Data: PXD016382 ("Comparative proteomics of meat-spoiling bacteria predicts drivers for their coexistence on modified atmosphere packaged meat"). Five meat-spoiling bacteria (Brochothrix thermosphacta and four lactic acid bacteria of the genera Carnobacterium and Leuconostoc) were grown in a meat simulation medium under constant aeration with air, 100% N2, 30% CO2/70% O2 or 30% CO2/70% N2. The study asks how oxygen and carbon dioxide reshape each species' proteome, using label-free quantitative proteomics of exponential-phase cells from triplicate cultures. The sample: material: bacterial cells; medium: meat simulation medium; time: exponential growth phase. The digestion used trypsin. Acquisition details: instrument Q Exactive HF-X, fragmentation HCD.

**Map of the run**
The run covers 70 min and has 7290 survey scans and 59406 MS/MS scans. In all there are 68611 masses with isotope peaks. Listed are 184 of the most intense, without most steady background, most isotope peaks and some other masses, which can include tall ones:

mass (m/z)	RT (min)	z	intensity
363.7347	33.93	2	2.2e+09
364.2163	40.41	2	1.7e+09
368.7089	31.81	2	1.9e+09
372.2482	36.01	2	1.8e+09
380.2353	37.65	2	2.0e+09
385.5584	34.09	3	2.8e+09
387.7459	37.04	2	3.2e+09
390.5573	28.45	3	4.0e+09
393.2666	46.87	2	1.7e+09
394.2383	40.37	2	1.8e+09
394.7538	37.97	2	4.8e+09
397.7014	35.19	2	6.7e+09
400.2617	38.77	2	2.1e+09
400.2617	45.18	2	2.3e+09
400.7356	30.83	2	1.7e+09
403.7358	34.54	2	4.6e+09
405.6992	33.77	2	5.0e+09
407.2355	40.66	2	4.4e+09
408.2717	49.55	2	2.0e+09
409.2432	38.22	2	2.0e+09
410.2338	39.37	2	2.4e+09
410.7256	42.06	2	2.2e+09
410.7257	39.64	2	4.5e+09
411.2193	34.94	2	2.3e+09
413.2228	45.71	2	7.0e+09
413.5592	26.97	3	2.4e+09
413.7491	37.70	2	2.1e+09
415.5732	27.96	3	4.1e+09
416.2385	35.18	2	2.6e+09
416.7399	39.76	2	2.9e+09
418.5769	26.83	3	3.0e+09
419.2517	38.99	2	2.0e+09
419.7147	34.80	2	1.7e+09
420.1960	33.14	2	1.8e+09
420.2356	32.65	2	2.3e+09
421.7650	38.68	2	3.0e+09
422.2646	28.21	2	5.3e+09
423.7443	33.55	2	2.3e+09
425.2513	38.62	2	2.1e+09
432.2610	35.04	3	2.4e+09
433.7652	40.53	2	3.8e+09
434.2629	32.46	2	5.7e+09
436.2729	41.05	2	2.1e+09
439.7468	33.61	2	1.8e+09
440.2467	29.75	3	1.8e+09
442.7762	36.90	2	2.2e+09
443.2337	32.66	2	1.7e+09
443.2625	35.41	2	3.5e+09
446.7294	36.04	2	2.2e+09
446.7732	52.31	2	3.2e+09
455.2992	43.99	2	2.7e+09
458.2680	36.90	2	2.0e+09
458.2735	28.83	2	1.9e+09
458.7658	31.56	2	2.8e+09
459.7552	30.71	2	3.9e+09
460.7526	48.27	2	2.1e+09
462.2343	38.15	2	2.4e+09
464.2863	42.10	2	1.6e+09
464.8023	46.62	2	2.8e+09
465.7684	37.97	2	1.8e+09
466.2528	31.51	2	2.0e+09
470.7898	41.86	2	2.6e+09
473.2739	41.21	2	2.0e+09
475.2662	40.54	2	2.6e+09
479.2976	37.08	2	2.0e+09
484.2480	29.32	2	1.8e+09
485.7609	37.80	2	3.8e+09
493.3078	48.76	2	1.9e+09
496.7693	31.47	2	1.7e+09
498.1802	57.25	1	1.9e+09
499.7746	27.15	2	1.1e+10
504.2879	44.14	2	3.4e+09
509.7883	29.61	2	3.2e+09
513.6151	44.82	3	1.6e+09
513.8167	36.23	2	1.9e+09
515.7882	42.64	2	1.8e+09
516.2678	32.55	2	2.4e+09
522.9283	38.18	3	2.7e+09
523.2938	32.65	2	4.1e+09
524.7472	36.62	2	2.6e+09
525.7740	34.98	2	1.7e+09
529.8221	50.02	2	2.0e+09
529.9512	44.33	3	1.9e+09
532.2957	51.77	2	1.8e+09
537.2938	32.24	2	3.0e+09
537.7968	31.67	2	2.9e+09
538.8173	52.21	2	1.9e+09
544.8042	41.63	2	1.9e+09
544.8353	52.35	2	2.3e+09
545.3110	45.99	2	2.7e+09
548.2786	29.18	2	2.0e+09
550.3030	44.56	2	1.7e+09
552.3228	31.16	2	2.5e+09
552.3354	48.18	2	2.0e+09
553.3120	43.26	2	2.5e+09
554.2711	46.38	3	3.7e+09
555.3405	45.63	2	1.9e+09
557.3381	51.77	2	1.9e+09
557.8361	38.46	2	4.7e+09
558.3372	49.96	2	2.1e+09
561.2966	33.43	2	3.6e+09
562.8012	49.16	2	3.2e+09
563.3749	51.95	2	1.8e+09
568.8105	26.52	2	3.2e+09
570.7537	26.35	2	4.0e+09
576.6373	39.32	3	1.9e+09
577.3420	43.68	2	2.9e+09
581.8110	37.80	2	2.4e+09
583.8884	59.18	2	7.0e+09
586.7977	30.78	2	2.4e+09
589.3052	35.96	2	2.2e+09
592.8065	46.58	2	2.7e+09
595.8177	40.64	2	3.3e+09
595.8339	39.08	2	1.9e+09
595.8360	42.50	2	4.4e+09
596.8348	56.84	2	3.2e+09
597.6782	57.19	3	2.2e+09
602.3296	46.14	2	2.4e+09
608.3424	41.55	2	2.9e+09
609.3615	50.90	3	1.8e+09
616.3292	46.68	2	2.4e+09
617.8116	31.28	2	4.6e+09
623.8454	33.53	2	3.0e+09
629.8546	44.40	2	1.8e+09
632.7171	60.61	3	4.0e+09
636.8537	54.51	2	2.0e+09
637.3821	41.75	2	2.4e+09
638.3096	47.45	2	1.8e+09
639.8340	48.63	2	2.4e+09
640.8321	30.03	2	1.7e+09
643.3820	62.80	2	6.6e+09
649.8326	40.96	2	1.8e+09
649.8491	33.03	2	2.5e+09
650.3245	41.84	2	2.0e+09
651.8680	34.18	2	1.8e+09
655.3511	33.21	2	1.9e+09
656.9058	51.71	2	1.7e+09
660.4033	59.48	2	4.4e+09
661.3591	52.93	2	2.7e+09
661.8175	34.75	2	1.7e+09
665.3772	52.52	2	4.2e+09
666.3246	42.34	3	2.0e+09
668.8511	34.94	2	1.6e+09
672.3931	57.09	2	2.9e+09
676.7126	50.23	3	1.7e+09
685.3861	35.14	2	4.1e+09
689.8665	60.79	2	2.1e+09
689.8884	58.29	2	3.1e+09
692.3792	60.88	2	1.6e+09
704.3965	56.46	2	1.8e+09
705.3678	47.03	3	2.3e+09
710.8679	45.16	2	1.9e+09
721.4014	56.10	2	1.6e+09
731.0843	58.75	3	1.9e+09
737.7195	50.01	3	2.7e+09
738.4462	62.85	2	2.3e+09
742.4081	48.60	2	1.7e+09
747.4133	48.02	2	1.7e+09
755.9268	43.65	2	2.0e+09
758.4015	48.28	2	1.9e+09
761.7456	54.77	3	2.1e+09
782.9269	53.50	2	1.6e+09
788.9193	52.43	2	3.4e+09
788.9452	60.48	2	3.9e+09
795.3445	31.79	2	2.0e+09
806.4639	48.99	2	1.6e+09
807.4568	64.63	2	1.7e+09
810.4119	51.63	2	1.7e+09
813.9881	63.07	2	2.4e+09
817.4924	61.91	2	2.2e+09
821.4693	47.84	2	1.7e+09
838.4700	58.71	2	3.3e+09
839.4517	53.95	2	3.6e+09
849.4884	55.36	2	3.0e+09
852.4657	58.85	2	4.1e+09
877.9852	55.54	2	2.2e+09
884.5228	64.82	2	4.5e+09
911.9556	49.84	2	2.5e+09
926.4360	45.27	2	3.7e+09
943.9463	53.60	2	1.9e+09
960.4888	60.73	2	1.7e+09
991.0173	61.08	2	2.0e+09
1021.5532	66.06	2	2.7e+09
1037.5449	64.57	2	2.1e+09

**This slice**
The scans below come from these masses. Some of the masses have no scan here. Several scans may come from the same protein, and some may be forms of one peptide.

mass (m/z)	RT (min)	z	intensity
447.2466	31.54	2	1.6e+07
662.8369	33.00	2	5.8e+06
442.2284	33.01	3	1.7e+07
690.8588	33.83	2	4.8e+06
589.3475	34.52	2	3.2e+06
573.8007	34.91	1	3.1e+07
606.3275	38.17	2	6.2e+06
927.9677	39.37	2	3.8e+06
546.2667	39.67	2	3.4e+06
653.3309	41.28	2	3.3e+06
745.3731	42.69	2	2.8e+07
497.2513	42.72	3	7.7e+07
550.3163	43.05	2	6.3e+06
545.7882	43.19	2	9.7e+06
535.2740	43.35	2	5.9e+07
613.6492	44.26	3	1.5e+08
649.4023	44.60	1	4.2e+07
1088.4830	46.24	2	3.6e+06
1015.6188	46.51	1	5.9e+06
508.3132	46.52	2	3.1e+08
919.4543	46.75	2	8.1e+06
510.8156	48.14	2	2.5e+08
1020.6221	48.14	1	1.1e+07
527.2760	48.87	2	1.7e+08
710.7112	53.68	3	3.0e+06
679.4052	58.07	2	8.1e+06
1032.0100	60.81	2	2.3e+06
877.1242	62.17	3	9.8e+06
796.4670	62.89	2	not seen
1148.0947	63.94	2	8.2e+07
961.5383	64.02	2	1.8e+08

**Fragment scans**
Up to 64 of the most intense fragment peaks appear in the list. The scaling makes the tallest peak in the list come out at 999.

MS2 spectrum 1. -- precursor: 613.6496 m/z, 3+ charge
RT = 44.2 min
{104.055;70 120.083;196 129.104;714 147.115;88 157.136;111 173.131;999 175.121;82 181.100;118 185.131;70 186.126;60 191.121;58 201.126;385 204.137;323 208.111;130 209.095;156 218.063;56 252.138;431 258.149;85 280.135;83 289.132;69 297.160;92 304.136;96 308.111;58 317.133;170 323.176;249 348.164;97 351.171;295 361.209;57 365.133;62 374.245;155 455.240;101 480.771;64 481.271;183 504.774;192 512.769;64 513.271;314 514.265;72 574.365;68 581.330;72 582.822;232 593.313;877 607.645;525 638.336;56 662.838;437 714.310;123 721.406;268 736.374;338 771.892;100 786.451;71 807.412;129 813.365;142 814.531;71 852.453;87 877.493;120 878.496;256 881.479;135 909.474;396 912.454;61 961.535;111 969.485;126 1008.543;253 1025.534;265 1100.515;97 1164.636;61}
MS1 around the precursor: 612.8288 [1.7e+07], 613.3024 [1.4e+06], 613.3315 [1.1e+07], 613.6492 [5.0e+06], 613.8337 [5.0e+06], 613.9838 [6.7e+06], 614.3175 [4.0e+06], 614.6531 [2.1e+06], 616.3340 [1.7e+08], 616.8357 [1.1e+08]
Proposed peptide: QPAAFC[Carbamidomethyl]GVVGMKPTYGR 0.99
From: Glutamyl-tRNA(Gln) amidotransferase subunit A (gatA, A0A1D2L951)
Explained peaks:
175.121  y1
593.313  y5
721.406  y6
361.209  y6^2
852.453  y7
909.474  y8
455.240  y8^2
1008.543  y9
504.774  y9^2
1164.636  y11
582.822  y11^2
662.838  y12^2
736.374  y13^2
771.892  y14^2
807.412  y15^2
297.160  b3
208.111  b2-H2O
209.095  b2-NH3
280.135  b3-NH3
351.171  b4-NH3
714.310  b7-H2O
912.454  b9-H2O
1100.515  b11-H2O
607.645  prec-H2O^3
218.063  int(C[Carbamidomethyl]G)
308.111  int(FC[Carbamidomethyl])
317.133  int(C[Carbamidomethyl]GV)
365.133  int(FC[Carbamidomethyl]G)
104.055  imm M
120.083  imm F
Further peaks fit a co-eluting peptide: SIM[Oxidation]GVM[Oxidation]SLGIGK, charge 2, m/z 612.83; its peaks: y1 147.115, b2 201.126, y2 204.137, b3 348.164, y4 374.245, y6 574.365, y9 877.493

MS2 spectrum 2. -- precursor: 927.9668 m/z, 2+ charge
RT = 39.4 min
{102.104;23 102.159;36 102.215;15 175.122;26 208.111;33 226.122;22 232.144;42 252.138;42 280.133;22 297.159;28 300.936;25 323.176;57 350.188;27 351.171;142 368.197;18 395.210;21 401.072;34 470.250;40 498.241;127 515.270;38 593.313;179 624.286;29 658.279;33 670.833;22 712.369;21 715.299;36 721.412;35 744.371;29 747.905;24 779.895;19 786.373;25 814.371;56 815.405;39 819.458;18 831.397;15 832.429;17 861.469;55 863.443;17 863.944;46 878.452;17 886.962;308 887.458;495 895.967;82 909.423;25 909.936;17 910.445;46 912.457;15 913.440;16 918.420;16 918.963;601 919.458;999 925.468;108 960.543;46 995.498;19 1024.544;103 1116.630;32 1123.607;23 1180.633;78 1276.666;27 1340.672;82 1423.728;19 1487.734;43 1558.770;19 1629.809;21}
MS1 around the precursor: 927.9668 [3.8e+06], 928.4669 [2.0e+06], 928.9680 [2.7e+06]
Against scan 1, the neutral mass is about 15.99 Da heavier. Shared peaks include scan 1's b3, y1, y5 and y6. Moved by the same mass, divided by the ion's charge: that scan's y8 to 925.468, y9 to 1024.544, y11 to 1180.633, y12^2 to 670.833, y13^2 to 744.371.
Proposed peptide: QPAAFC[Carbamidomethyl]GVVGM[Oxidation]KPTYGR 0.99
From: Glutamyl-tRNA(Gln) amidotransferase subunit A (gatA, A0A1D2L951)
Explained peaks:
175.122  y1
232.144  y2
395.210  y3
593.313  y5
721.412  y6
925.468  y8
1024.544  y9
1123.607  y10
1180.633  y11
1340.672  y12
670.833  y12^2
1487.734  y13
744.371  y13^2
1558.770  y14
779.895  y14^2
1629.809  y15
815.405  y15^2
863.944  y16^2
226.122  b2
297.159  b3
368.197  b4
515.270  b5
831.397  b8
861.469  y8-CH4SO
960.543  y9-CH4SO
1116.630  y11-CH4SO
1276.666  y12-CH4SO
1423.728  y13-CH4SO
712.369  y13-CH4SO^2
208.111  b2-H2O
280.133  b3-NH3
350.188  b4-H2O
351.171  b4-NH3
498.241  b5-NH3
658.279  b6-NH3
715.299  b7-NH3
814.371  b8-NH3
912.457  b9-H2O
913.440  b9-NH3
895.967  prec-CH4SO^2
918.963  prec-H2O^2
919.458  prec-NH3^2

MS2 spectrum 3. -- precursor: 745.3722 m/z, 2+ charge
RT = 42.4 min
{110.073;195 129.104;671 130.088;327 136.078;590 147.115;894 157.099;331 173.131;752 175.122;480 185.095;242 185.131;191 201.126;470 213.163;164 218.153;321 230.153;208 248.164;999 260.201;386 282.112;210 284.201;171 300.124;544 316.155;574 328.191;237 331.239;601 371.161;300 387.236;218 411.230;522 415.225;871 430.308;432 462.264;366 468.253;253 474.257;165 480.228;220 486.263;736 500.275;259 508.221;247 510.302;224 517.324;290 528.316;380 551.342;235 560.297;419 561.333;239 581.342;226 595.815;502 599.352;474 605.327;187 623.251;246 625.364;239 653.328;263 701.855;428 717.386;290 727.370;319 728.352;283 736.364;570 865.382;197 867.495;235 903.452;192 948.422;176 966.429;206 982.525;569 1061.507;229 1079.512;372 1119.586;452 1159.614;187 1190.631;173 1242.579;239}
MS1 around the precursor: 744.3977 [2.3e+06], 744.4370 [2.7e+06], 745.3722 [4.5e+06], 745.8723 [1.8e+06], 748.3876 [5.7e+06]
Proposed peptide: SPDAHDLETLYTK 0.99
From: Glutamyl-tRNA(Gln) amidotransferase subunit A (gatA, A0A1D2L951)
Explained peaks:
147.115  y1
248.164  y2
411.230  y3
625.364  y5
867.495  y7
982.525  y8
1119.586  y9
560.297  y9^2
1190.631  y10
595.815  y10^2
653.328  y11^2
701.855  y12^2
185.095  b2
300.124  b3
371.161  b4
508.221  b5
623.251  b6
865.382  b8
966.429  b9
1079.512  b10
1242.579  b11
129.104  y1-H2O
130.088  y1-NH3
230.153  y2-H2O
282.112  b3-H2O
948.422  b9-H2O
1061.507  b10-H2O
157.099  a2
480.228  a5
736.364  prec-H2O^2
110.073  imm H
136.078  imm Y

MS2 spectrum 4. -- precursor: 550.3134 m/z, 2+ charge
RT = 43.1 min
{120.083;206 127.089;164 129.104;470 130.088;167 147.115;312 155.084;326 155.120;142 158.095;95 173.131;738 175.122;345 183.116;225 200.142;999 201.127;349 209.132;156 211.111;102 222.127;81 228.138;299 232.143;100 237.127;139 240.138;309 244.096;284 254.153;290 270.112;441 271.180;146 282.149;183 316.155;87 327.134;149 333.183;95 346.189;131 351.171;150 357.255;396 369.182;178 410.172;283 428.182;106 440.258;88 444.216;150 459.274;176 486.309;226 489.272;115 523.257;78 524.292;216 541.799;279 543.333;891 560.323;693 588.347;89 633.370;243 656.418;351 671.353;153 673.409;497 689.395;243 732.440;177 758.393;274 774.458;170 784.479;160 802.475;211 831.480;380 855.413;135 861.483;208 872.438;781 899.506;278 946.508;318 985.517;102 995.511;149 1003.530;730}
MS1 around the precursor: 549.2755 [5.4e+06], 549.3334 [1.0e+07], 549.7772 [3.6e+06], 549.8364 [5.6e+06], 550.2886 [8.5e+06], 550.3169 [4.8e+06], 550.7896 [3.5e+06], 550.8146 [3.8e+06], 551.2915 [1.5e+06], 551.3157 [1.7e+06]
Proposed peptide: SLDQIGPITR 0.99
From: Glutamyl-tRNA(Gln) amidotransferase subunit A (gatA, A0A1D2L951)
Explained peaks:
175.122  y1
486.309  y4
543.333  y5
656.418  y6
784.479  y7
899.506  y8
201.127  b2
316.155  b3
444.216  b4
158.095  y1-NH3
183.116  b2-H2O
173.131  a2
541.799  prec-NH3^2

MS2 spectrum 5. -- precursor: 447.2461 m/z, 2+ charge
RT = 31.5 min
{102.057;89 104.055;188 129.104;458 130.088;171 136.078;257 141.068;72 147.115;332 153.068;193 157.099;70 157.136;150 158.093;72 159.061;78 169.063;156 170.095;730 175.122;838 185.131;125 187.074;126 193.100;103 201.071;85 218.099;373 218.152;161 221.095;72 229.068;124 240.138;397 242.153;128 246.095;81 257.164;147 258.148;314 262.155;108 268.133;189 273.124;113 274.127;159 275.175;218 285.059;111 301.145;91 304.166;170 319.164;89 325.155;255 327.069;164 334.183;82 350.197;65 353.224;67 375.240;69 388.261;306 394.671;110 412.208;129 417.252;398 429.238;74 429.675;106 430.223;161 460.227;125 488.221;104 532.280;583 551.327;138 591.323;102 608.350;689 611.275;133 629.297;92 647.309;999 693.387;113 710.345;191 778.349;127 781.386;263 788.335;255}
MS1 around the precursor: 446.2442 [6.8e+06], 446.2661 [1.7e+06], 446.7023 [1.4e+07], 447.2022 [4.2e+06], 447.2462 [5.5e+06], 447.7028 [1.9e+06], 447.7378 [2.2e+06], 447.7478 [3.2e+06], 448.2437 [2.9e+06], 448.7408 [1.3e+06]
Proposed peptide: EGVGYIQK 0.99
From: DUF1798 domain-containing protein (BTBSAS_210021, A0A1D2K9D3)
Explained peaks:
147.115  y1
275.175  y2
388.261  y3
551.327  y4
608.350  y5
187.074  b2
129.104  y1-H2O
130.088  y1-NH3
257.164  y2-H2O
591.323  y5-NH3
169.063  b2-H2O
268.133  b3-H2O
325.155  b4-H2O
488.221  b5-H2O
102.057  a1
258.148  a3
334.183  int(GYI)
136.078  imm Y

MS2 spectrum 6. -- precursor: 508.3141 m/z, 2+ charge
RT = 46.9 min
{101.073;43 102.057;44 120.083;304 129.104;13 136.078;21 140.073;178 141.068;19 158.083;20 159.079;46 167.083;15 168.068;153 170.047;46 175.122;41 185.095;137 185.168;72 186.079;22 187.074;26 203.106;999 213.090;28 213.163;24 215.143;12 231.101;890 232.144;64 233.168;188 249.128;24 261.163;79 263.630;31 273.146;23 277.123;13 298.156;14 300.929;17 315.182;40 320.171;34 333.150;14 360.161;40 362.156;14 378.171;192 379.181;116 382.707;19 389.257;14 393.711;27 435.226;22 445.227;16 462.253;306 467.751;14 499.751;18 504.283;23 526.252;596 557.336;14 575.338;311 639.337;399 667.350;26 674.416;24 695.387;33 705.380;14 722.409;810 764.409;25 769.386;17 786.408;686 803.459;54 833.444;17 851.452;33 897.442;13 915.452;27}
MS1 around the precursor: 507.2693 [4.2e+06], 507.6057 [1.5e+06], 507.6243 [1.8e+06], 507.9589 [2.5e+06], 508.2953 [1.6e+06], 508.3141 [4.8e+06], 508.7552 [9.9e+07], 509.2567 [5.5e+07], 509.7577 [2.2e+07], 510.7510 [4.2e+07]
Proposed peptide: VLEAIETLK 0.90
From: Glutamyl-tRNA(Gln) amidotransferase subunit A (gatA, A0A1D2L951)
Explained peaks:
674.416  y6
803.459  y7
213.163  b2
393.711  y7-NH3^2
185.168  a2

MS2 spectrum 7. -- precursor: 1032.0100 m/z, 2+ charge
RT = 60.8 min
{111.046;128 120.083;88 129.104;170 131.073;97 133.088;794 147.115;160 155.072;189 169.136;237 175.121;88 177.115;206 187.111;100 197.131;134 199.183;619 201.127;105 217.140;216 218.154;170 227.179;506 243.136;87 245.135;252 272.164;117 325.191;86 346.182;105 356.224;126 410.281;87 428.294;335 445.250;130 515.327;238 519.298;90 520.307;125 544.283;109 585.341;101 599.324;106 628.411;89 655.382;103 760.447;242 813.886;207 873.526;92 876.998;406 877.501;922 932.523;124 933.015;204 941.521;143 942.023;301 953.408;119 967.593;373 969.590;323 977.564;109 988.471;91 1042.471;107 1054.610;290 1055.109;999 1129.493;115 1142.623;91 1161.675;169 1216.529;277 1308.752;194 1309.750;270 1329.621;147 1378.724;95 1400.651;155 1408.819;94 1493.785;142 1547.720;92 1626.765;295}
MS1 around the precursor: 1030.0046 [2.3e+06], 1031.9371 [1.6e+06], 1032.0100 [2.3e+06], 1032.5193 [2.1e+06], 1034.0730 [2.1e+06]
Proposed peptide: IMLGTFALSSGYYDAYYK 0.90
From: Glutamyl-tRNA(Gln) amidotransferase subunit A (gatA, A0A1D2L951)
Explained peaks:
147.115  y1
544.283  y4
1042.471  y8
1129.493  y9
1216.529  y10
1329.621  y11
1400.651  y12
1547.720  y13
245.135  b2
129.104  y1-H2O
217.140  a2
120.083  imm F

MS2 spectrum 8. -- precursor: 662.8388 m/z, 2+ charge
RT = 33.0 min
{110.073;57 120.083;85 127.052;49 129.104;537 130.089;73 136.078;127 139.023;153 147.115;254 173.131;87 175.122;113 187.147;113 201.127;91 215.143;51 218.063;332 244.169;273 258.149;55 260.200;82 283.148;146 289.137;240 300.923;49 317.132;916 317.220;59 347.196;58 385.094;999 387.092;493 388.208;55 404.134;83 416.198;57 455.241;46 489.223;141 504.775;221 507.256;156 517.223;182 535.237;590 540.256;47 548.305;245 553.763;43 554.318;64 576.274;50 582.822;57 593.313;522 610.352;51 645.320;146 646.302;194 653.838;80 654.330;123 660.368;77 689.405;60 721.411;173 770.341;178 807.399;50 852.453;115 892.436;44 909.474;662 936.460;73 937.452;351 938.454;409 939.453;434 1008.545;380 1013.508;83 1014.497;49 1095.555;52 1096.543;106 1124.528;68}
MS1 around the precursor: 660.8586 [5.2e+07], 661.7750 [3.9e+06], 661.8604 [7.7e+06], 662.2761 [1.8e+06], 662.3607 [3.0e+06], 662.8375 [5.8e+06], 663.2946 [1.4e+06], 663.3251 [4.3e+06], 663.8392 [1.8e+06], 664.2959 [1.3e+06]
Compared with scan 1, this peptide measures about 514.26 Da lighter. Shared peaks include scan 1's y5, y6, y7, y8, y8^2, y9, y9^2 and y11^2.
Proposed peptide: C[Carbamidomethyl]GVVGMKPTYGR 0.99
From: Glutamyl-tRNA(Gln) amidotransferase subunit A (gatA, A0A1D2L951)
Explained peaks:
175.122  y1
593.313  y5
721.411  y6
852.453  y7
909.474  y8
455.241  y8^2
1008.545  y9
504.775  y9^2
582.822  y11^2
218.063  b2
317.132  b3
416.198  b4
289.137  a3
388.208  a4
653.838  prec-H2O^2
654.330  prec-NH3^2
136.078  imm Y

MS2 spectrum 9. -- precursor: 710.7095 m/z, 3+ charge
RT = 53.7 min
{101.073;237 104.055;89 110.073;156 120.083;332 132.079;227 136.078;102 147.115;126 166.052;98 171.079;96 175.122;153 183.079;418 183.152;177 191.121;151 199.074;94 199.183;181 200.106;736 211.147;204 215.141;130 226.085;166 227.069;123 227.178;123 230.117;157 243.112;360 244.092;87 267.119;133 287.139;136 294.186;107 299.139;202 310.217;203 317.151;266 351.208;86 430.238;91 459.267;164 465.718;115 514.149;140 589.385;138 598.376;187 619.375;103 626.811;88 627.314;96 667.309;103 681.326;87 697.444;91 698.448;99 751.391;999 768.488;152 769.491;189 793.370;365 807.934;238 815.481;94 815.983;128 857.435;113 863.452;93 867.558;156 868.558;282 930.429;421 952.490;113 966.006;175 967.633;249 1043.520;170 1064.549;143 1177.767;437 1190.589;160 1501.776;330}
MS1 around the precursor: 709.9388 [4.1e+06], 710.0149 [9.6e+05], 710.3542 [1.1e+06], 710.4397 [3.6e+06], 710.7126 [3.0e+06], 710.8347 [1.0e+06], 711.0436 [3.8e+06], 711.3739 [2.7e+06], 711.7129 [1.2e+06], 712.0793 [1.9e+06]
Proposed peptide: AQSTQIPTLFIHGFNGNER 0.99
From: Alpha/beta hydrolase (BTBSAS_10159, A0A1D2K056)
Explained peaks:
175.122  y1
793.370  y7
930.429  y8
465.718  y8^2
1043.520  y9
1190.589  y10
1501.776  y13
751.391  y13^2
807.934  y14^2
966.006  y17^2
200.106  b2
287.139  b3
863.452  y15-NH3^2
183.079  b2-NH3
183.152  int(IP-CO)
211.147  int(IP)
215.141  int(TL)
230.117  int(TQ)
299.139  int(QST-H2O)
317.151  int(QST)
430.238  int(STQI)
459.267  int(PTLF)
101.073  imm Q
110.073  imm H
120.083  imm F
Further peaks fit a co-eluting peptide: NQPIVVAVPVNLR, charge 2, m/z 709.94; its peaks: b2 243.112, y5 598.376, y6 697.444, y7 768.488, y8 867.558

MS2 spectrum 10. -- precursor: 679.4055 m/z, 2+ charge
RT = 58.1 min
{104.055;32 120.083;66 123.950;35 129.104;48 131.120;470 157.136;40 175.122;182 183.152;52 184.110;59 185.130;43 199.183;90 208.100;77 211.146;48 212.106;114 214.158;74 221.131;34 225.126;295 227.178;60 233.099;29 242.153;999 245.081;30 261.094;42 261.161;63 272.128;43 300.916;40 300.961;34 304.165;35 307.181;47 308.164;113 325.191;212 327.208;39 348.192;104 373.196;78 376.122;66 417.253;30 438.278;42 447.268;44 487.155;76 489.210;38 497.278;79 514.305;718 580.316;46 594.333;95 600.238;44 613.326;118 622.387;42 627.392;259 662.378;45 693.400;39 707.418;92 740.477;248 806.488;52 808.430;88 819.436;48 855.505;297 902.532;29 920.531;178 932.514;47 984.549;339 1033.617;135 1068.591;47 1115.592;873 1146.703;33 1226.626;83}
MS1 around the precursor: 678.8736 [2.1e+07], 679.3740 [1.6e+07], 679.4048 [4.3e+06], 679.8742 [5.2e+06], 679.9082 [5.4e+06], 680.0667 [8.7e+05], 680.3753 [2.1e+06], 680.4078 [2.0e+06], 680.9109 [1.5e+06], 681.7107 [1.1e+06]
Proposed peptide: NPLINVIFVSNK 0.99
From: Alpha/beta hydrolase (BTBSAS_10159, A0A1D2K056)
Explained peaks:
261.161  y2
348.192  y3
594.333  y5
707.418  y6
806.488  y7
920.531  y8
1033.617  y9
1146.703  y10
622.387  y11^2
212.106  b2
325.191  b3
438.278  b4
129.104  y1-H2O
307.181  b3-H2O
308.164  b3-NH3
184.110  a2
120.083  imm F
Further peaks fit a co-eluting peptide: LQMEDLLPLER, charge 2, m/z 678.87; its peaks: y1 175.122, b2 242.153, y2 304.165, b3 373.196, y3 417.253, y4 514.305, y5 627.392, y6 740.477, y7 855.505, y8 984.549, y9 1115.592

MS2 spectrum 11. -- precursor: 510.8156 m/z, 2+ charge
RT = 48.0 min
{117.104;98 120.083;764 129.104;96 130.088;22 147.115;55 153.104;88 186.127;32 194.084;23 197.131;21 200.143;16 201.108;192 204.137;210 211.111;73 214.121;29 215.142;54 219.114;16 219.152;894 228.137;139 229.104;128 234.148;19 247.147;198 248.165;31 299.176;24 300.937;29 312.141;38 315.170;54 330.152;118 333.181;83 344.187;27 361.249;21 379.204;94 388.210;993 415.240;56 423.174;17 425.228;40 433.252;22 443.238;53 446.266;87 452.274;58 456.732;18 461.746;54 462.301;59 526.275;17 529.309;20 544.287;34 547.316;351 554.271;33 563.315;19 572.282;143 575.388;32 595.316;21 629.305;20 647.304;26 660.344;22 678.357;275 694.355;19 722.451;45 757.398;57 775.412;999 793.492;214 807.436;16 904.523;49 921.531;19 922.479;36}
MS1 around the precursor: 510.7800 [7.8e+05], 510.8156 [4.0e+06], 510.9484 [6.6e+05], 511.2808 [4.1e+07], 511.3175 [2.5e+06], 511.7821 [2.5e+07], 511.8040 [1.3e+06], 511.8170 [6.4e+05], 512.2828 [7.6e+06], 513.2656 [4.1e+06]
Proposed peptide: VQAFITLTK 0.99
From: Glutamyl-tRNA(Gln) amidotransferase subunit A (gatA, A0A1D2L951)
Explained peaks:
147.115  y1
248.165  y2
361.249  y3
462.301  y4
575.388  y5
722.451  y6
793.492  y7
228.137  b2
299.176  b3
129.104  y1-H2O
130.088  y1-NH3
904.523  y8-NH3
452.274  y8-H2O^2
211.111  b2-NH3
200.143  a2
433.252  int(AFIT)
120.083  imm F
Further peaks fit a co-eluting peptide: VFPMTLEGK, charge 2, m/z 511.28; its peaks: y2 204.137, b2 247.147, y3 333.181, y4 446.266, y5 547.316, y6 678.357, y7 775.412, y8 922.479

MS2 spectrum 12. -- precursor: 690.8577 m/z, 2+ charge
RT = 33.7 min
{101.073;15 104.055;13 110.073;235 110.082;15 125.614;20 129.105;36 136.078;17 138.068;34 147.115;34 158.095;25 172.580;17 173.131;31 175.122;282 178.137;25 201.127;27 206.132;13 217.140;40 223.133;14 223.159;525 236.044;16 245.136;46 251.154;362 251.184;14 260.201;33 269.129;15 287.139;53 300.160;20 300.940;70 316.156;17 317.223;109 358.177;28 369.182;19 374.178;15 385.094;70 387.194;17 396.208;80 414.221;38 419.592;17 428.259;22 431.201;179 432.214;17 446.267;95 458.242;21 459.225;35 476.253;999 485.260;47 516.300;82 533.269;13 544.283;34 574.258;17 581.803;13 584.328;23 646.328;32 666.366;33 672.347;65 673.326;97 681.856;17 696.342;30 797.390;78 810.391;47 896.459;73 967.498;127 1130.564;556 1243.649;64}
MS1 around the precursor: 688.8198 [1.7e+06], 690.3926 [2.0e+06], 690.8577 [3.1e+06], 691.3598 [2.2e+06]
Proposed peptide: HIYAVTYTQER 0.99
From: DUF1798 domain-containing protein (BTBSAS_210021, A0A1D2K9D3)
Explained peaks:
175.122  y1
696.342  y5
797.390  y6
896.459  y7
967.498  y8
1130.564  y9
1243.649  y10
251.154  b2
414.221  b3
485.260  b4
584.328  b5
158.095  y1-NH3
287.139  y2-NH3
396.208  b3-H2O
223.159  a2
681.856  prec-H2O^2
173.131  int(VT-CO)
201.127  int(VT)
101.073  imm Q
110.073  imm H
136.078  imm Y

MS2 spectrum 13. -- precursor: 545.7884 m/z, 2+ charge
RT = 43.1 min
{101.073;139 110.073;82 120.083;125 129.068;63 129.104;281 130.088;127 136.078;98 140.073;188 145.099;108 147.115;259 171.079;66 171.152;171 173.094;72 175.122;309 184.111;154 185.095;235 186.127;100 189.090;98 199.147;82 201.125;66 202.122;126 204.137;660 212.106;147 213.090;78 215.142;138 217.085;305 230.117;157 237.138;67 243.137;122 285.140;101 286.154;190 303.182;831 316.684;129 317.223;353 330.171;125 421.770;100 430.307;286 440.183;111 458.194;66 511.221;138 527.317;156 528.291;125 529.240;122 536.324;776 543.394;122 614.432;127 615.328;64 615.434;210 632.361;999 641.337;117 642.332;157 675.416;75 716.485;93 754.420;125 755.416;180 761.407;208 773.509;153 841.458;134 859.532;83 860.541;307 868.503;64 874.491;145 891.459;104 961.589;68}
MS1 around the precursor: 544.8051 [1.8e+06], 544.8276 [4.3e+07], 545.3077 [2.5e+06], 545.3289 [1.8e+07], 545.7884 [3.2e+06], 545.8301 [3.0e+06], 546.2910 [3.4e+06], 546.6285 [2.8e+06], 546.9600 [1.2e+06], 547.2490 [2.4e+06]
Proposed peptide: TDIEPFVNR 0.98
From: DUF1798 domain-containing protein (BTBSAS_210021, A0A1D2K9D3)
Explained peaks:
175.122  y1
632.361  y5
316.684  y5^2
761.407  y6
874.491  y7
217.085  b2
330.171  b3
615.328  y5-NH3
189.090  a2
120.083  imm F

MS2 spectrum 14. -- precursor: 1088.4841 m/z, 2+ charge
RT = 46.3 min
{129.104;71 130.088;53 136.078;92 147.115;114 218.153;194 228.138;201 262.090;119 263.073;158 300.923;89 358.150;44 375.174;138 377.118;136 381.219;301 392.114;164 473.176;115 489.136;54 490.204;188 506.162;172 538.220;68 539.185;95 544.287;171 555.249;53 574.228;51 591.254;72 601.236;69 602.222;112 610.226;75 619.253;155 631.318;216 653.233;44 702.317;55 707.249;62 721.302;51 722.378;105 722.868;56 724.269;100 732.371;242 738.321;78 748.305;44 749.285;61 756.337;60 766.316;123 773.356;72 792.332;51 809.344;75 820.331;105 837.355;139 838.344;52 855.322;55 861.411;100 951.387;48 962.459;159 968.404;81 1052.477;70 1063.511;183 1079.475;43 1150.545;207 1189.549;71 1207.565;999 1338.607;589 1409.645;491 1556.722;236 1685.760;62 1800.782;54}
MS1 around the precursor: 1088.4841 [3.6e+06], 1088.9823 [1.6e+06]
Proposed peptide: LNM[Oxidation]DEFAMGSTTETSYYAK picked at isotope +1 0.99
From: Glutamyl-tRNA(Gln) amidotransferase subunit A (gatA, A0A1D2L951)
Explained peaks:
147.115  y1
218.153  y2
381.219  y3
544.287  y4
631.318  y5
732.371  y6
861.411  y7
962.459  y8
1063.511  y9
1150.545  y10
1207.565  y11
1338.607  y12
1409.645  y13
1556.722  y14
1685.760  y15
1800.782  y16
228.138  b2
375.174  b3
490.204  b4
619.253  b5
766.316  b6
837.355  b7
968.404  b8
129.104  y1-H2O
130.088  y1-NH3
1189.549  y11-H2O
358.150  b3-NH3
473.176  b4-NH3
555.249  b5-CH4SO
601.236  b5-H2O
602.222  b5-NH3
702.317  b6-CH4SO
748.305  b6-H2O
749.285  b6-NH3
773.356  b7-CH4SO
820.331  b7-NH3
591.254  a5
738.321  a6
1079.475  prec-NH3^2
262.090  int(NM[Oxidation])
263.073  int(M[Oxidation]D)
377.118  int(NM[Oxidation]D)
506.162  int(NM[Oxidation]DE)
539.185  int(M[Oxidation]DEF)
136.078  imm Y

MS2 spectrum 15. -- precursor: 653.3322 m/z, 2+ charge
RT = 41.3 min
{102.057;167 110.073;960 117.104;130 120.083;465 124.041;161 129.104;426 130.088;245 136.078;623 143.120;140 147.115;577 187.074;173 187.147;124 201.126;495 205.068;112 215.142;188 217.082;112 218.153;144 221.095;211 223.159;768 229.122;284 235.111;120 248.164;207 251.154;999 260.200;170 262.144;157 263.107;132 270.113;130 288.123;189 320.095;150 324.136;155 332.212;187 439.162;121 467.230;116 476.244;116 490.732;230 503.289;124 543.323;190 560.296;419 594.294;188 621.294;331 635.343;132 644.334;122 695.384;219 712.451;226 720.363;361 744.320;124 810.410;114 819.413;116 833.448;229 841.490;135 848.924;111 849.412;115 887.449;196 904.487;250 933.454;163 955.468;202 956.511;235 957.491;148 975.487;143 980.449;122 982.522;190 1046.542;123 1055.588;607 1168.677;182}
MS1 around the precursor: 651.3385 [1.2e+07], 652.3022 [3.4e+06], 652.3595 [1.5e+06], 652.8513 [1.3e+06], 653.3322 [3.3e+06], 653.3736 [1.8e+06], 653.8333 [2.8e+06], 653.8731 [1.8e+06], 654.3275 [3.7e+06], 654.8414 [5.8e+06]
Against scan 3, the neutral mass is about 184.08 Da lighter. Recurring here: that scan's y1, y2, y8 and y9^2. Moved by the same mass: that scan's b4 to 187.074 (b2 here), b5 to 324.136 (b3 here), b6 to 439.162 (b4 here).
Proposed peptide: DAHDLETLYTK 0.99
From: Glutamyl-tRNA(Gln) amidotransferase subunit A (gatA, A0A1D2L951)
Explained peaks:
147.115  y1
248.164  y2
982.522  y8
560.296  y9^2
187.074  b2
324.136  b3
439.162  b4
129.104  y1-H2O
130.088  y1-NH3
102.057  imm E
110.073  imm H
136.078  imm Y

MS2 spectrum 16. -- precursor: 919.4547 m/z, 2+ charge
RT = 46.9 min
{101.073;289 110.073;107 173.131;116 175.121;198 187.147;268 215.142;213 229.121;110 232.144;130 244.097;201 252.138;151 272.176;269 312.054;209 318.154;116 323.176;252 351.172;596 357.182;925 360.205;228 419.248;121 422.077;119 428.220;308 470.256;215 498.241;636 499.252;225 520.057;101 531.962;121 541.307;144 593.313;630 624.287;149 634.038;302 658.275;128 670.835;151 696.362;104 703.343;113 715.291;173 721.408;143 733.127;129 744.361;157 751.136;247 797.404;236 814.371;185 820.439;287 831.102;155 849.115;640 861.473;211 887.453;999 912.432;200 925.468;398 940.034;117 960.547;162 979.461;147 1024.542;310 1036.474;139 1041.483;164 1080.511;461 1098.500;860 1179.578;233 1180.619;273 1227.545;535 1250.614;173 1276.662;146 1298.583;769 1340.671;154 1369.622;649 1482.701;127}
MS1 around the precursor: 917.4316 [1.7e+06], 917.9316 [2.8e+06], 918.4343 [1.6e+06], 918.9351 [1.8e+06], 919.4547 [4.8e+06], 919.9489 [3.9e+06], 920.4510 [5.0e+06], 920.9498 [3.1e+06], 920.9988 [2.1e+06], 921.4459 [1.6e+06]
Relative to scan 2, the neutral mass is about 17.02 Da lighter. Recurring here: scan 2's y2, y5, y6, y8, y9, y11, y12 and y12^2. Moved by the same mass: scan 2's b4 to 351.172, b5 to 498.241, b8 to 814.371.
Proposed peptide: [Gln->pyro-Glu]-QPAAFC[Carbamidomethyl]GVVGM[Oxidation]KPTYGR 0.99
From: Glutamyl-tRNA(Gln) amidotransferase subunit A (gatA, A0A1D2L951)
Explained peaks:
175.121  y1
232.144  y2
593.313  y5
721.408  y6
925.468  y8
1024.542  y9
1180.619  y11
1340.671  y12
670.835  y12^2
351.172  b4
498.241  b5
658.275  b6
715.291  b7
814.371  b8
861.473  y8-CH4SO
1276.662  y12-CH4SO
252.138  a3
323.176  a4
887.453  prec-CH4SO^2
101.073  imm Q
Further peaks fit a co-eluting peptide: IDQLAAEGEDTYNFPR, charge 2, m/z 919.95; its peaks: b2 229.121, y2 272.176, b3 357.182, y3 419.248, b5 541.307, y6 797.404, y7 912.432, y8 1041.483, y9 1098.500, y10 1227.545, y11 1298.583, y12 1369.622, y13 1482.701

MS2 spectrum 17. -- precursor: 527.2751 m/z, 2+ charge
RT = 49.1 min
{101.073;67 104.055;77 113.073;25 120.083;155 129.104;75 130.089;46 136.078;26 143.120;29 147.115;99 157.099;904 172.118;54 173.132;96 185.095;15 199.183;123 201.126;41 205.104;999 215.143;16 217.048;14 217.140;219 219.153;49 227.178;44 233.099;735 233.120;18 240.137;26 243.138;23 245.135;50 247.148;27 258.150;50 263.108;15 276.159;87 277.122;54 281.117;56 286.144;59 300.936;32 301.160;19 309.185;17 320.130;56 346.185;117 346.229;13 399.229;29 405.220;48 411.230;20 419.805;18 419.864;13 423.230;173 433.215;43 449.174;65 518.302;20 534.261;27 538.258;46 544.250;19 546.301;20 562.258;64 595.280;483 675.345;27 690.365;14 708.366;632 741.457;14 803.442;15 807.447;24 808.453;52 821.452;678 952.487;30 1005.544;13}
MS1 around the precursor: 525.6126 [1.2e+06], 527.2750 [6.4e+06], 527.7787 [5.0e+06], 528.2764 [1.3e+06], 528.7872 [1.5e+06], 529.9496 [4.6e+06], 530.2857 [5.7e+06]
Proposed peptide: TMIIGDFEK 0.99
From: Glutamyl-tRNA(Gln) amidotransferase subunit A (gatA, A0A1D2L951)
Explained peaks:
147.115  y1
276.159  y2
423.230  y3
538.258  y4
595.280  y5
708.366  y6
821.452  y7
411.230  y7^2
952.487  y8
233.099  b2
346.185  b3
129.104  y1-H2O
130.089  y1-NH3
258.150  y2-H2O
405.220  y3-H2O
803.442  y7-H2O
205.104  a2
199.183  int(II-CO)
217.140  int(MI-CO)
227.178  int(II)
245.135  int(MI)
263.108  int(DF)
277.122  int(FE)
286.144  int(IGD)
320.130  int(GDF)
399.229  int(IIGD)
433.215  int(IGDF)
449.174  int(GDFE)
104.055  imm M
120.083  imm F

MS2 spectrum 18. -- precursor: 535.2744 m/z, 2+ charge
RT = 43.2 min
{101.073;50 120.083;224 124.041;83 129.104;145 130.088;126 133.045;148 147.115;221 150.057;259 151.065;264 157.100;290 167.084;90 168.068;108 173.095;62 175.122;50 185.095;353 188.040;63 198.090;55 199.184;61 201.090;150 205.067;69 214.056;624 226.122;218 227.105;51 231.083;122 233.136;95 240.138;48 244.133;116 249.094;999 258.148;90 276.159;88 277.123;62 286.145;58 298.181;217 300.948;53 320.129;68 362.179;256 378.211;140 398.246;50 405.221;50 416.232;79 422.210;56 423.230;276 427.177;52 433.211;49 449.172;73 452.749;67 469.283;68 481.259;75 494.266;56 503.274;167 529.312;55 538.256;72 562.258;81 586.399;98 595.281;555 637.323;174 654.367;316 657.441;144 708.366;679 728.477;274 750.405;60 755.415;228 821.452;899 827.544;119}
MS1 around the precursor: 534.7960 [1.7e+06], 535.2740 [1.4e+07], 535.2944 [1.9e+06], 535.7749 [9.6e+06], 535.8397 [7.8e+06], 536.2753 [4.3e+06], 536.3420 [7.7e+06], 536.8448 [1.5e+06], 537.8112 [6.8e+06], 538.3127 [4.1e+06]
Against scan 17, the neutral mass is about 16.00 Da heavier. Recurring here: scan 17's y1, y2, y3, y4, y5, y6 and y7. Moved by the same mass: that scan's b2 to 249.094, b3 to 362.179.
Proposed peptide: TM[Oxidation]IIGDFEK 0.99
From: Glutamyl-tRNA(Gln) amidotransferase subunit A (gatA, A0A1D2L951)
Explained peaks:
147.115  y1
276.159  y2
423.230  y3
538.256  y4
595.281  y5
708.366  y6
821.452  y7
249.094  b2
362.179  b3
129.104  y1-H2O
130.088  y1-NH3
258.148  y2-H2O
405.221  y3-H2O
185.095  b2-CH4SO
231.083  b2-H2O
298.181  b3-CH4SO
503.274  prec-CH4SO^2
277.123  int(FE)
286.145  int(IGD)
320.129  int(GDF)
433.211  int(IGDF)
449.172  int(GDFE)
120.083  imm F
Further peaks fit a co-eluting peptide: GSVVAAGAVVIK, charge 2, m/z 535.84; its peaks: b3 244.133, y6 586.399, y7 657.441, y8 728.477, y9 827.544

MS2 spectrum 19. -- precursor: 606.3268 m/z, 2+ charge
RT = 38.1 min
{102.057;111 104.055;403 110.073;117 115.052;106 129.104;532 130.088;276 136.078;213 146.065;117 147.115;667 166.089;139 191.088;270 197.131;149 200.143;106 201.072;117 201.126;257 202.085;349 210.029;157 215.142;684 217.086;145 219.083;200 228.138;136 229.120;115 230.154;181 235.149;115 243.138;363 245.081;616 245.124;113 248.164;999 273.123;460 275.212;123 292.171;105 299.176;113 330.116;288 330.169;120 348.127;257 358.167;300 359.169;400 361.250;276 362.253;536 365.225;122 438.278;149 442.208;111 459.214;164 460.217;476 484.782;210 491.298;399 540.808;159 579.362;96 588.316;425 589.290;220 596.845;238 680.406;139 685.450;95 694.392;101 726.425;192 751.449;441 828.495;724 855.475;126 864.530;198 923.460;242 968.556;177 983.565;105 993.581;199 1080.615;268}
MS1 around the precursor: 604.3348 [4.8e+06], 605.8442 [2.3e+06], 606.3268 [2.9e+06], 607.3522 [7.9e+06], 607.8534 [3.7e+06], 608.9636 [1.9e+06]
Proposed peptide: MSEIAEIYKK 0.90
From: DUF1798 domain-containing protein (BTBSAS_210021, A0A1D2K9D3)
Explained peaks:
147.115  y1
275.212  y2
438.278  y3
680.406  y5
751.449  y6
864.530  y7
993.581  y8
1080.615  y9
540.808  y9^2
219.083  b2
348.127  b3
129.104  y1-H2O
130.088  y1-NH3
201.072  b2-H2O
330.116  b3-H2O
191.088  a2
330.169  int(SEI)
102.057  imm E
104.055  imm M
136.078  imm Y

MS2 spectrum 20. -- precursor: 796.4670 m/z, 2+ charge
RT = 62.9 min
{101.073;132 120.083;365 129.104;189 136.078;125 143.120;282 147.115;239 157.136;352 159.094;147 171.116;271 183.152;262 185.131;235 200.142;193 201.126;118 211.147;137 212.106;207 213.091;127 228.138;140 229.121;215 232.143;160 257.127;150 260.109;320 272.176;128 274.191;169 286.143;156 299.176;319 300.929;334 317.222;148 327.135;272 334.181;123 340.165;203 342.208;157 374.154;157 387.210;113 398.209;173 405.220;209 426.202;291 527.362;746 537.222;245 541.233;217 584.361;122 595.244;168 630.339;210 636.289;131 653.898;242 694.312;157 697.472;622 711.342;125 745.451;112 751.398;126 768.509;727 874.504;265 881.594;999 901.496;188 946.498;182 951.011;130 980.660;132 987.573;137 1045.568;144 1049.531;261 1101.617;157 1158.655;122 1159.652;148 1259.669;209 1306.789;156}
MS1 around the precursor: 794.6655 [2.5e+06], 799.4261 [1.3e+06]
Proposed peptide: GIDPDNVLAGLPIGIK 0.99
From: Glutamyl-tRNA(Gln) amidotransferase subunit A (gatA, A0A1D2L951)
Explained peaks:
147.115  y1
317.222  y3
527.362  y5
697.472  y7
768.509  y8
881.594  y9
980.660  y10
1306.789  y13
653.898  y13^2
171.116  b2
286.143  b3
711.342  b7
129.104  y1-H2O
595.244  b6-NH3
694.312  b7-NH3
143.120  a2
327.135  int(PDN)
426.202  int(PDNV)

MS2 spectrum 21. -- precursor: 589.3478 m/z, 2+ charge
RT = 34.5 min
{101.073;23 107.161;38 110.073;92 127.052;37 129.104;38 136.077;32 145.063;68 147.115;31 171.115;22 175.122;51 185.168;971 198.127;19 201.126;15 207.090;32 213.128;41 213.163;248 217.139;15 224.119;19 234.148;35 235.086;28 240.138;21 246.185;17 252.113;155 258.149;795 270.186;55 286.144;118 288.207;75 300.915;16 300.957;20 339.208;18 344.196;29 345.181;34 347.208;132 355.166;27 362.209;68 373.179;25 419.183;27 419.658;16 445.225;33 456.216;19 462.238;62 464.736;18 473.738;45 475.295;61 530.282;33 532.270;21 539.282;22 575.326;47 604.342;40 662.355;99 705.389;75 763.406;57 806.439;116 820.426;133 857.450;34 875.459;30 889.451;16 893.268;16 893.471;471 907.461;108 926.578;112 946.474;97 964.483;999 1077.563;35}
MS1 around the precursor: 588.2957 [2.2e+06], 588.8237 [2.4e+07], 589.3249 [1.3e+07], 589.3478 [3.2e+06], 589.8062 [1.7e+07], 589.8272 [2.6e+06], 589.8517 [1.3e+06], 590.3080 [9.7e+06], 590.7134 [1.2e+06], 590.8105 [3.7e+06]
Proposed peptide: HNPLQTQIVK 0.40
From: Alpha/beta hydrolase (BTBSAS_10159, A0A1D2K056), if the peptide is right
Explained peaks:
147.115  y1
246.185  y2
926.578  y8
252.113  b2
129.104  y1-H2O
235.086  b2-NH3
445.225  b4-NH3
224.119  a2
101.073  imm Q
110.073  imm H
Further peaks fit a co-eluting peptide: VIGSGTSLDTAR, charge 2, m/z 588.82; its peaks: y1 175.122, b2 213.163, b3 270.186, y3 347.208, y4 462.238, y5 575.326, y6 662.355, y7 763.406, y8 820.426, y9 907.461, y10 964.483, y11 1077.563

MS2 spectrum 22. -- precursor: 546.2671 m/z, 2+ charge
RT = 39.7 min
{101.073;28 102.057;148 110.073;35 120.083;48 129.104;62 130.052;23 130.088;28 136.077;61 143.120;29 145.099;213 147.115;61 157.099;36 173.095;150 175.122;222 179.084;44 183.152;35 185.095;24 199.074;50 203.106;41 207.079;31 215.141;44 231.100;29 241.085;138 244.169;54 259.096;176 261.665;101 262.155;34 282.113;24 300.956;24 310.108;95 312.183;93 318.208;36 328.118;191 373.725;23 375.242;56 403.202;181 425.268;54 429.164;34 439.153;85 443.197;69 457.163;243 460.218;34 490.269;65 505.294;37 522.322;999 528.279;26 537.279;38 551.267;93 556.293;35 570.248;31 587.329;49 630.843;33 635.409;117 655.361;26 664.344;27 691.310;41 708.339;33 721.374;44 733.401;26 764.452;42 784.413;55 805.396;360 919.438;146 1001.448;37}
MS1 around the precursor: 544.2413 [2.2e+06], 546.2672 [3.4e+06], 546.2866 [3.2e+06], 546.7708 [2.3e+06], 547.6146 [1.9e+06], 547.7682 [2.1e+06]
Proposed peptide: TANPW[Dioxidation]DLSR 0.90
From: Glutamyl-tRNA(Gln) amidotransferase subunit A (gatA, A0A1D2L951)
Explained peaks:
175.122  y1
262.155  y2
375.242  y3
490.269  y4
708.339  y5
805.396  y6
403.202  y6^2
919.438  y7
173.095  b2
691.310  y5-NH3
145.099  a2

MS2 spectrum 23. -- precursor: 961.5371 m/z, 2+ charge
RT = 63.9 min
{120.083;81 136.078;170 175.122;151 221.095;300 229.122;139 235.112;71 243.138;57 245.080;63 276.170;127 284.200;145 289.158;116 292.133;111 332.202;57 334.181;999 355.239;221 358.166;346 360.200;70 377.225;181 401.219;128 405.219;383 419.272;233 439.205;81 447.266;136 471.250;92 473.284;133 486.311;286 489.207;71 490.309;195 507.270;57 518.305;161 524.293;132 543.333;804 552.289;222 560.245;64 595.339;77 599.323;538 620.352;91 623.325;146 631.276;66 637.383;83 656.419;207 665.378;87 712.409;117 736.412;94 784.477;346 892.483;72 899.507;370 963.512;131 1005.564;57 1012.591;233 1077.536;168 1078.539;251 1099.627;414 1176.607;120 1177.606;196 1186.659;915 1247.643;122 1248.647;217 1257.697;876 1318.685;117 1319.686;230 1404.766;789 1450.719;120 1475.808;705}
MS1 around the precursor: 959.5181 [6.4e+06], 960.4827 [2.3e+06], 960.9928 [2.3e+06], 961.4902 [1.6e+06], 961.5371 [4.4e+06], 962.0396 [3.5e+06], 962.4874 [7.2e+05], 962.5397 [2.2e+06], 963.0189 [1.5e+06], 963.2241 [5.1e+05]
Against scan 4, the neutral mass is about 822.45 Da heavier. Shared peaks include that scan's y1, y4, y5, y6, y7 and y8.
Proposed peptide: YGLIAFASSLDQIGPITR 0.99
From: Glutamyl-tRNA(Gln) amidotransferase subunit A (gatA, A0A1D2L951)
Explained peaks:
175.122  y1
276.170  y2
486.311  y4
543.333  y5
656.419  y6
784.477  y7
899.507  y8
1012.591  y9
1099.627  y10
1186.659  y11
1257.697  y12
1404.766  y13
1475.808  y14
221.095  b2
334.181  b3
447.266  b4
518.305  b5
665.378  b6
736.412  b7
620.352  y12-H2O^2
1248.647  b12-H2O
419.272  a4
490.309  a5
637.383  a6
284.200  int(GLI)
332.202  int(IAF)
355.239  int(GLIA)
120.083  imm F
136.078  imm Y
Further peaks fit a co-eluting peptide: IDELMAAVDSYIPTPER, charge 2, m/z 960.48; its peaks: b2 229.122, b3 358.166, y3 401.219, b4 471.250, y5 599.323, y6 712.409, y9 1077.536, y10 1176.607, y11 1247.643, y12 1318.685

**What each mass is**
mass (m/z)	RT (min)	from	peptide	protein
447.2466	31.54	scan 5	EGVGYIQK	DUF1798 domain-containing protein (A0A1D2K9D3)
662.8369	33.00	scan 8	C[Carbamidomethyl]GVVGMKPTYGR	gatA
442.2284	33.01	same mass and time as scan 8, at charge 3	C[Carbamidomethyl]GVVGMKPTYGR	gatA
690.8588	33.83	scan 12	HIYAVTYTQER	DUF1798 domain-containing protein (A0A1D2K9D3)
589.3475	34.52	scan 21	HNPLQTQIVK (only a guess)	Alpha/beta hydrolase (A0A1D2K056), if the peptide is right
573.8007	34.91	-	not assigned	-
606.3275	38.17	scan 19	MSEIAEIYKK	DUF1798 domain-containing protein (A0A1D2K9D3)
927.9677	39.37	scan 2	QPAAFC[Carbamidomethyl]GVVGM[Oxidation]KPTYGR	gatA
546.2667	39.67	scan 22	TANPW[Dioxidation]DLSR	gatA
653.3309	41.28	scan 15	DAHDLETLYTK	gatA
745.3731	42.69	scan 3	SPDAHDLETLYTK	gatA
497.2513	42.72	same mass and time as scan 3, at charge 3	SPDAHDLETLYTK	gatA
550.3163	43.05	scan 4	SLDQIGPITR	gatA
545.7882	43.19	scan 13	TDIEPFVNR	DUF1798 domain-containing protein (A0A1D2K9D3)
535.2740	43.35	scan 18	TM[Oxidation]IIGDFEK	gatA
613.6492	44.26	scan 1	QPAAFC[Carbamidomethyl]GVVGMKPTYGR	gatA
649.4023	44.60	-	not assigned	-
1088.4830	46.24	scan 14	LNM[Oxidation]DEFAMGSTTETSYYAK picked at isotope +1	gatA
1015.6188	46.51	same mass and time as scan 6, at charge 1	VLEAIETLK	gatA
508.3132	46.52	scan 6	VLEAIETLK	gatA
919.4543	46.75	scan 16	[Gln->pyro-Glu]-QPAAFC[Carbamidomethyl]GVVGM[Oxidation]KPTYGR	gatA
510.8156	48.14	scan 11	VQAFITLTK	gatA
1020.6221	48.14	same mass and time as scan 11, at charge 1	VQAFITLTK	gatA
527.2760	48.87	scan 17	TMIIGDFEK	gatA
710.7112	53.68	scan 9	AQSTQIPTLFIHGFNGNER	Alpha/beta hydrolase (A0A1D2K056)
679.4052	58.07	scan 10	NPLINVIFVSNK	Alpha/beta hydrolase (A0A1D2K056)
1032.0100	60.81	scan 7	IMLGTFALSSGYYDAYYK	gatA
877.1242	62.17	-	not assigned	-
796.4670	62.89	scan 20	GIDPDNVLAGLPIGIK	gatA
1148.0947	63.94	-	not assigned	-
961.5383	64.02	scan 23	YGLIAFASSLDQIGPITR	gatA

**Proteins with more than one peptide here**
- Scans 1, 2, 3, 4, 6, 7, 8, 11, 14, 15, 16, 17, 18, 20, 22 and 23: 13 peptides of Glutamyl-tRNA(Gln) amidotransferase subunit A (gatA, A0A1D2L951). These scans cover residues 40-48, 62-77, 120-147, 179-195, 199-216, 278-286, 331-343, 357-374 and 381-389 of its 483 residues.
- Scans 5, 12, 13 and 19: 4 peptides of DUF1798 domain-containing protein (BTBSAS_210021, A0A1D2K9D3). These scans cover residues 35-61 and 99-109 of its 120 residues.
- Scans 9 and 10: 2 peptides of Alpha/beta hydrolase (BTBSAS_10159, A0A1D2K056). These scans cover residues 34-52 and 94-105 of its 271 residues. Scan 21 may belong here too.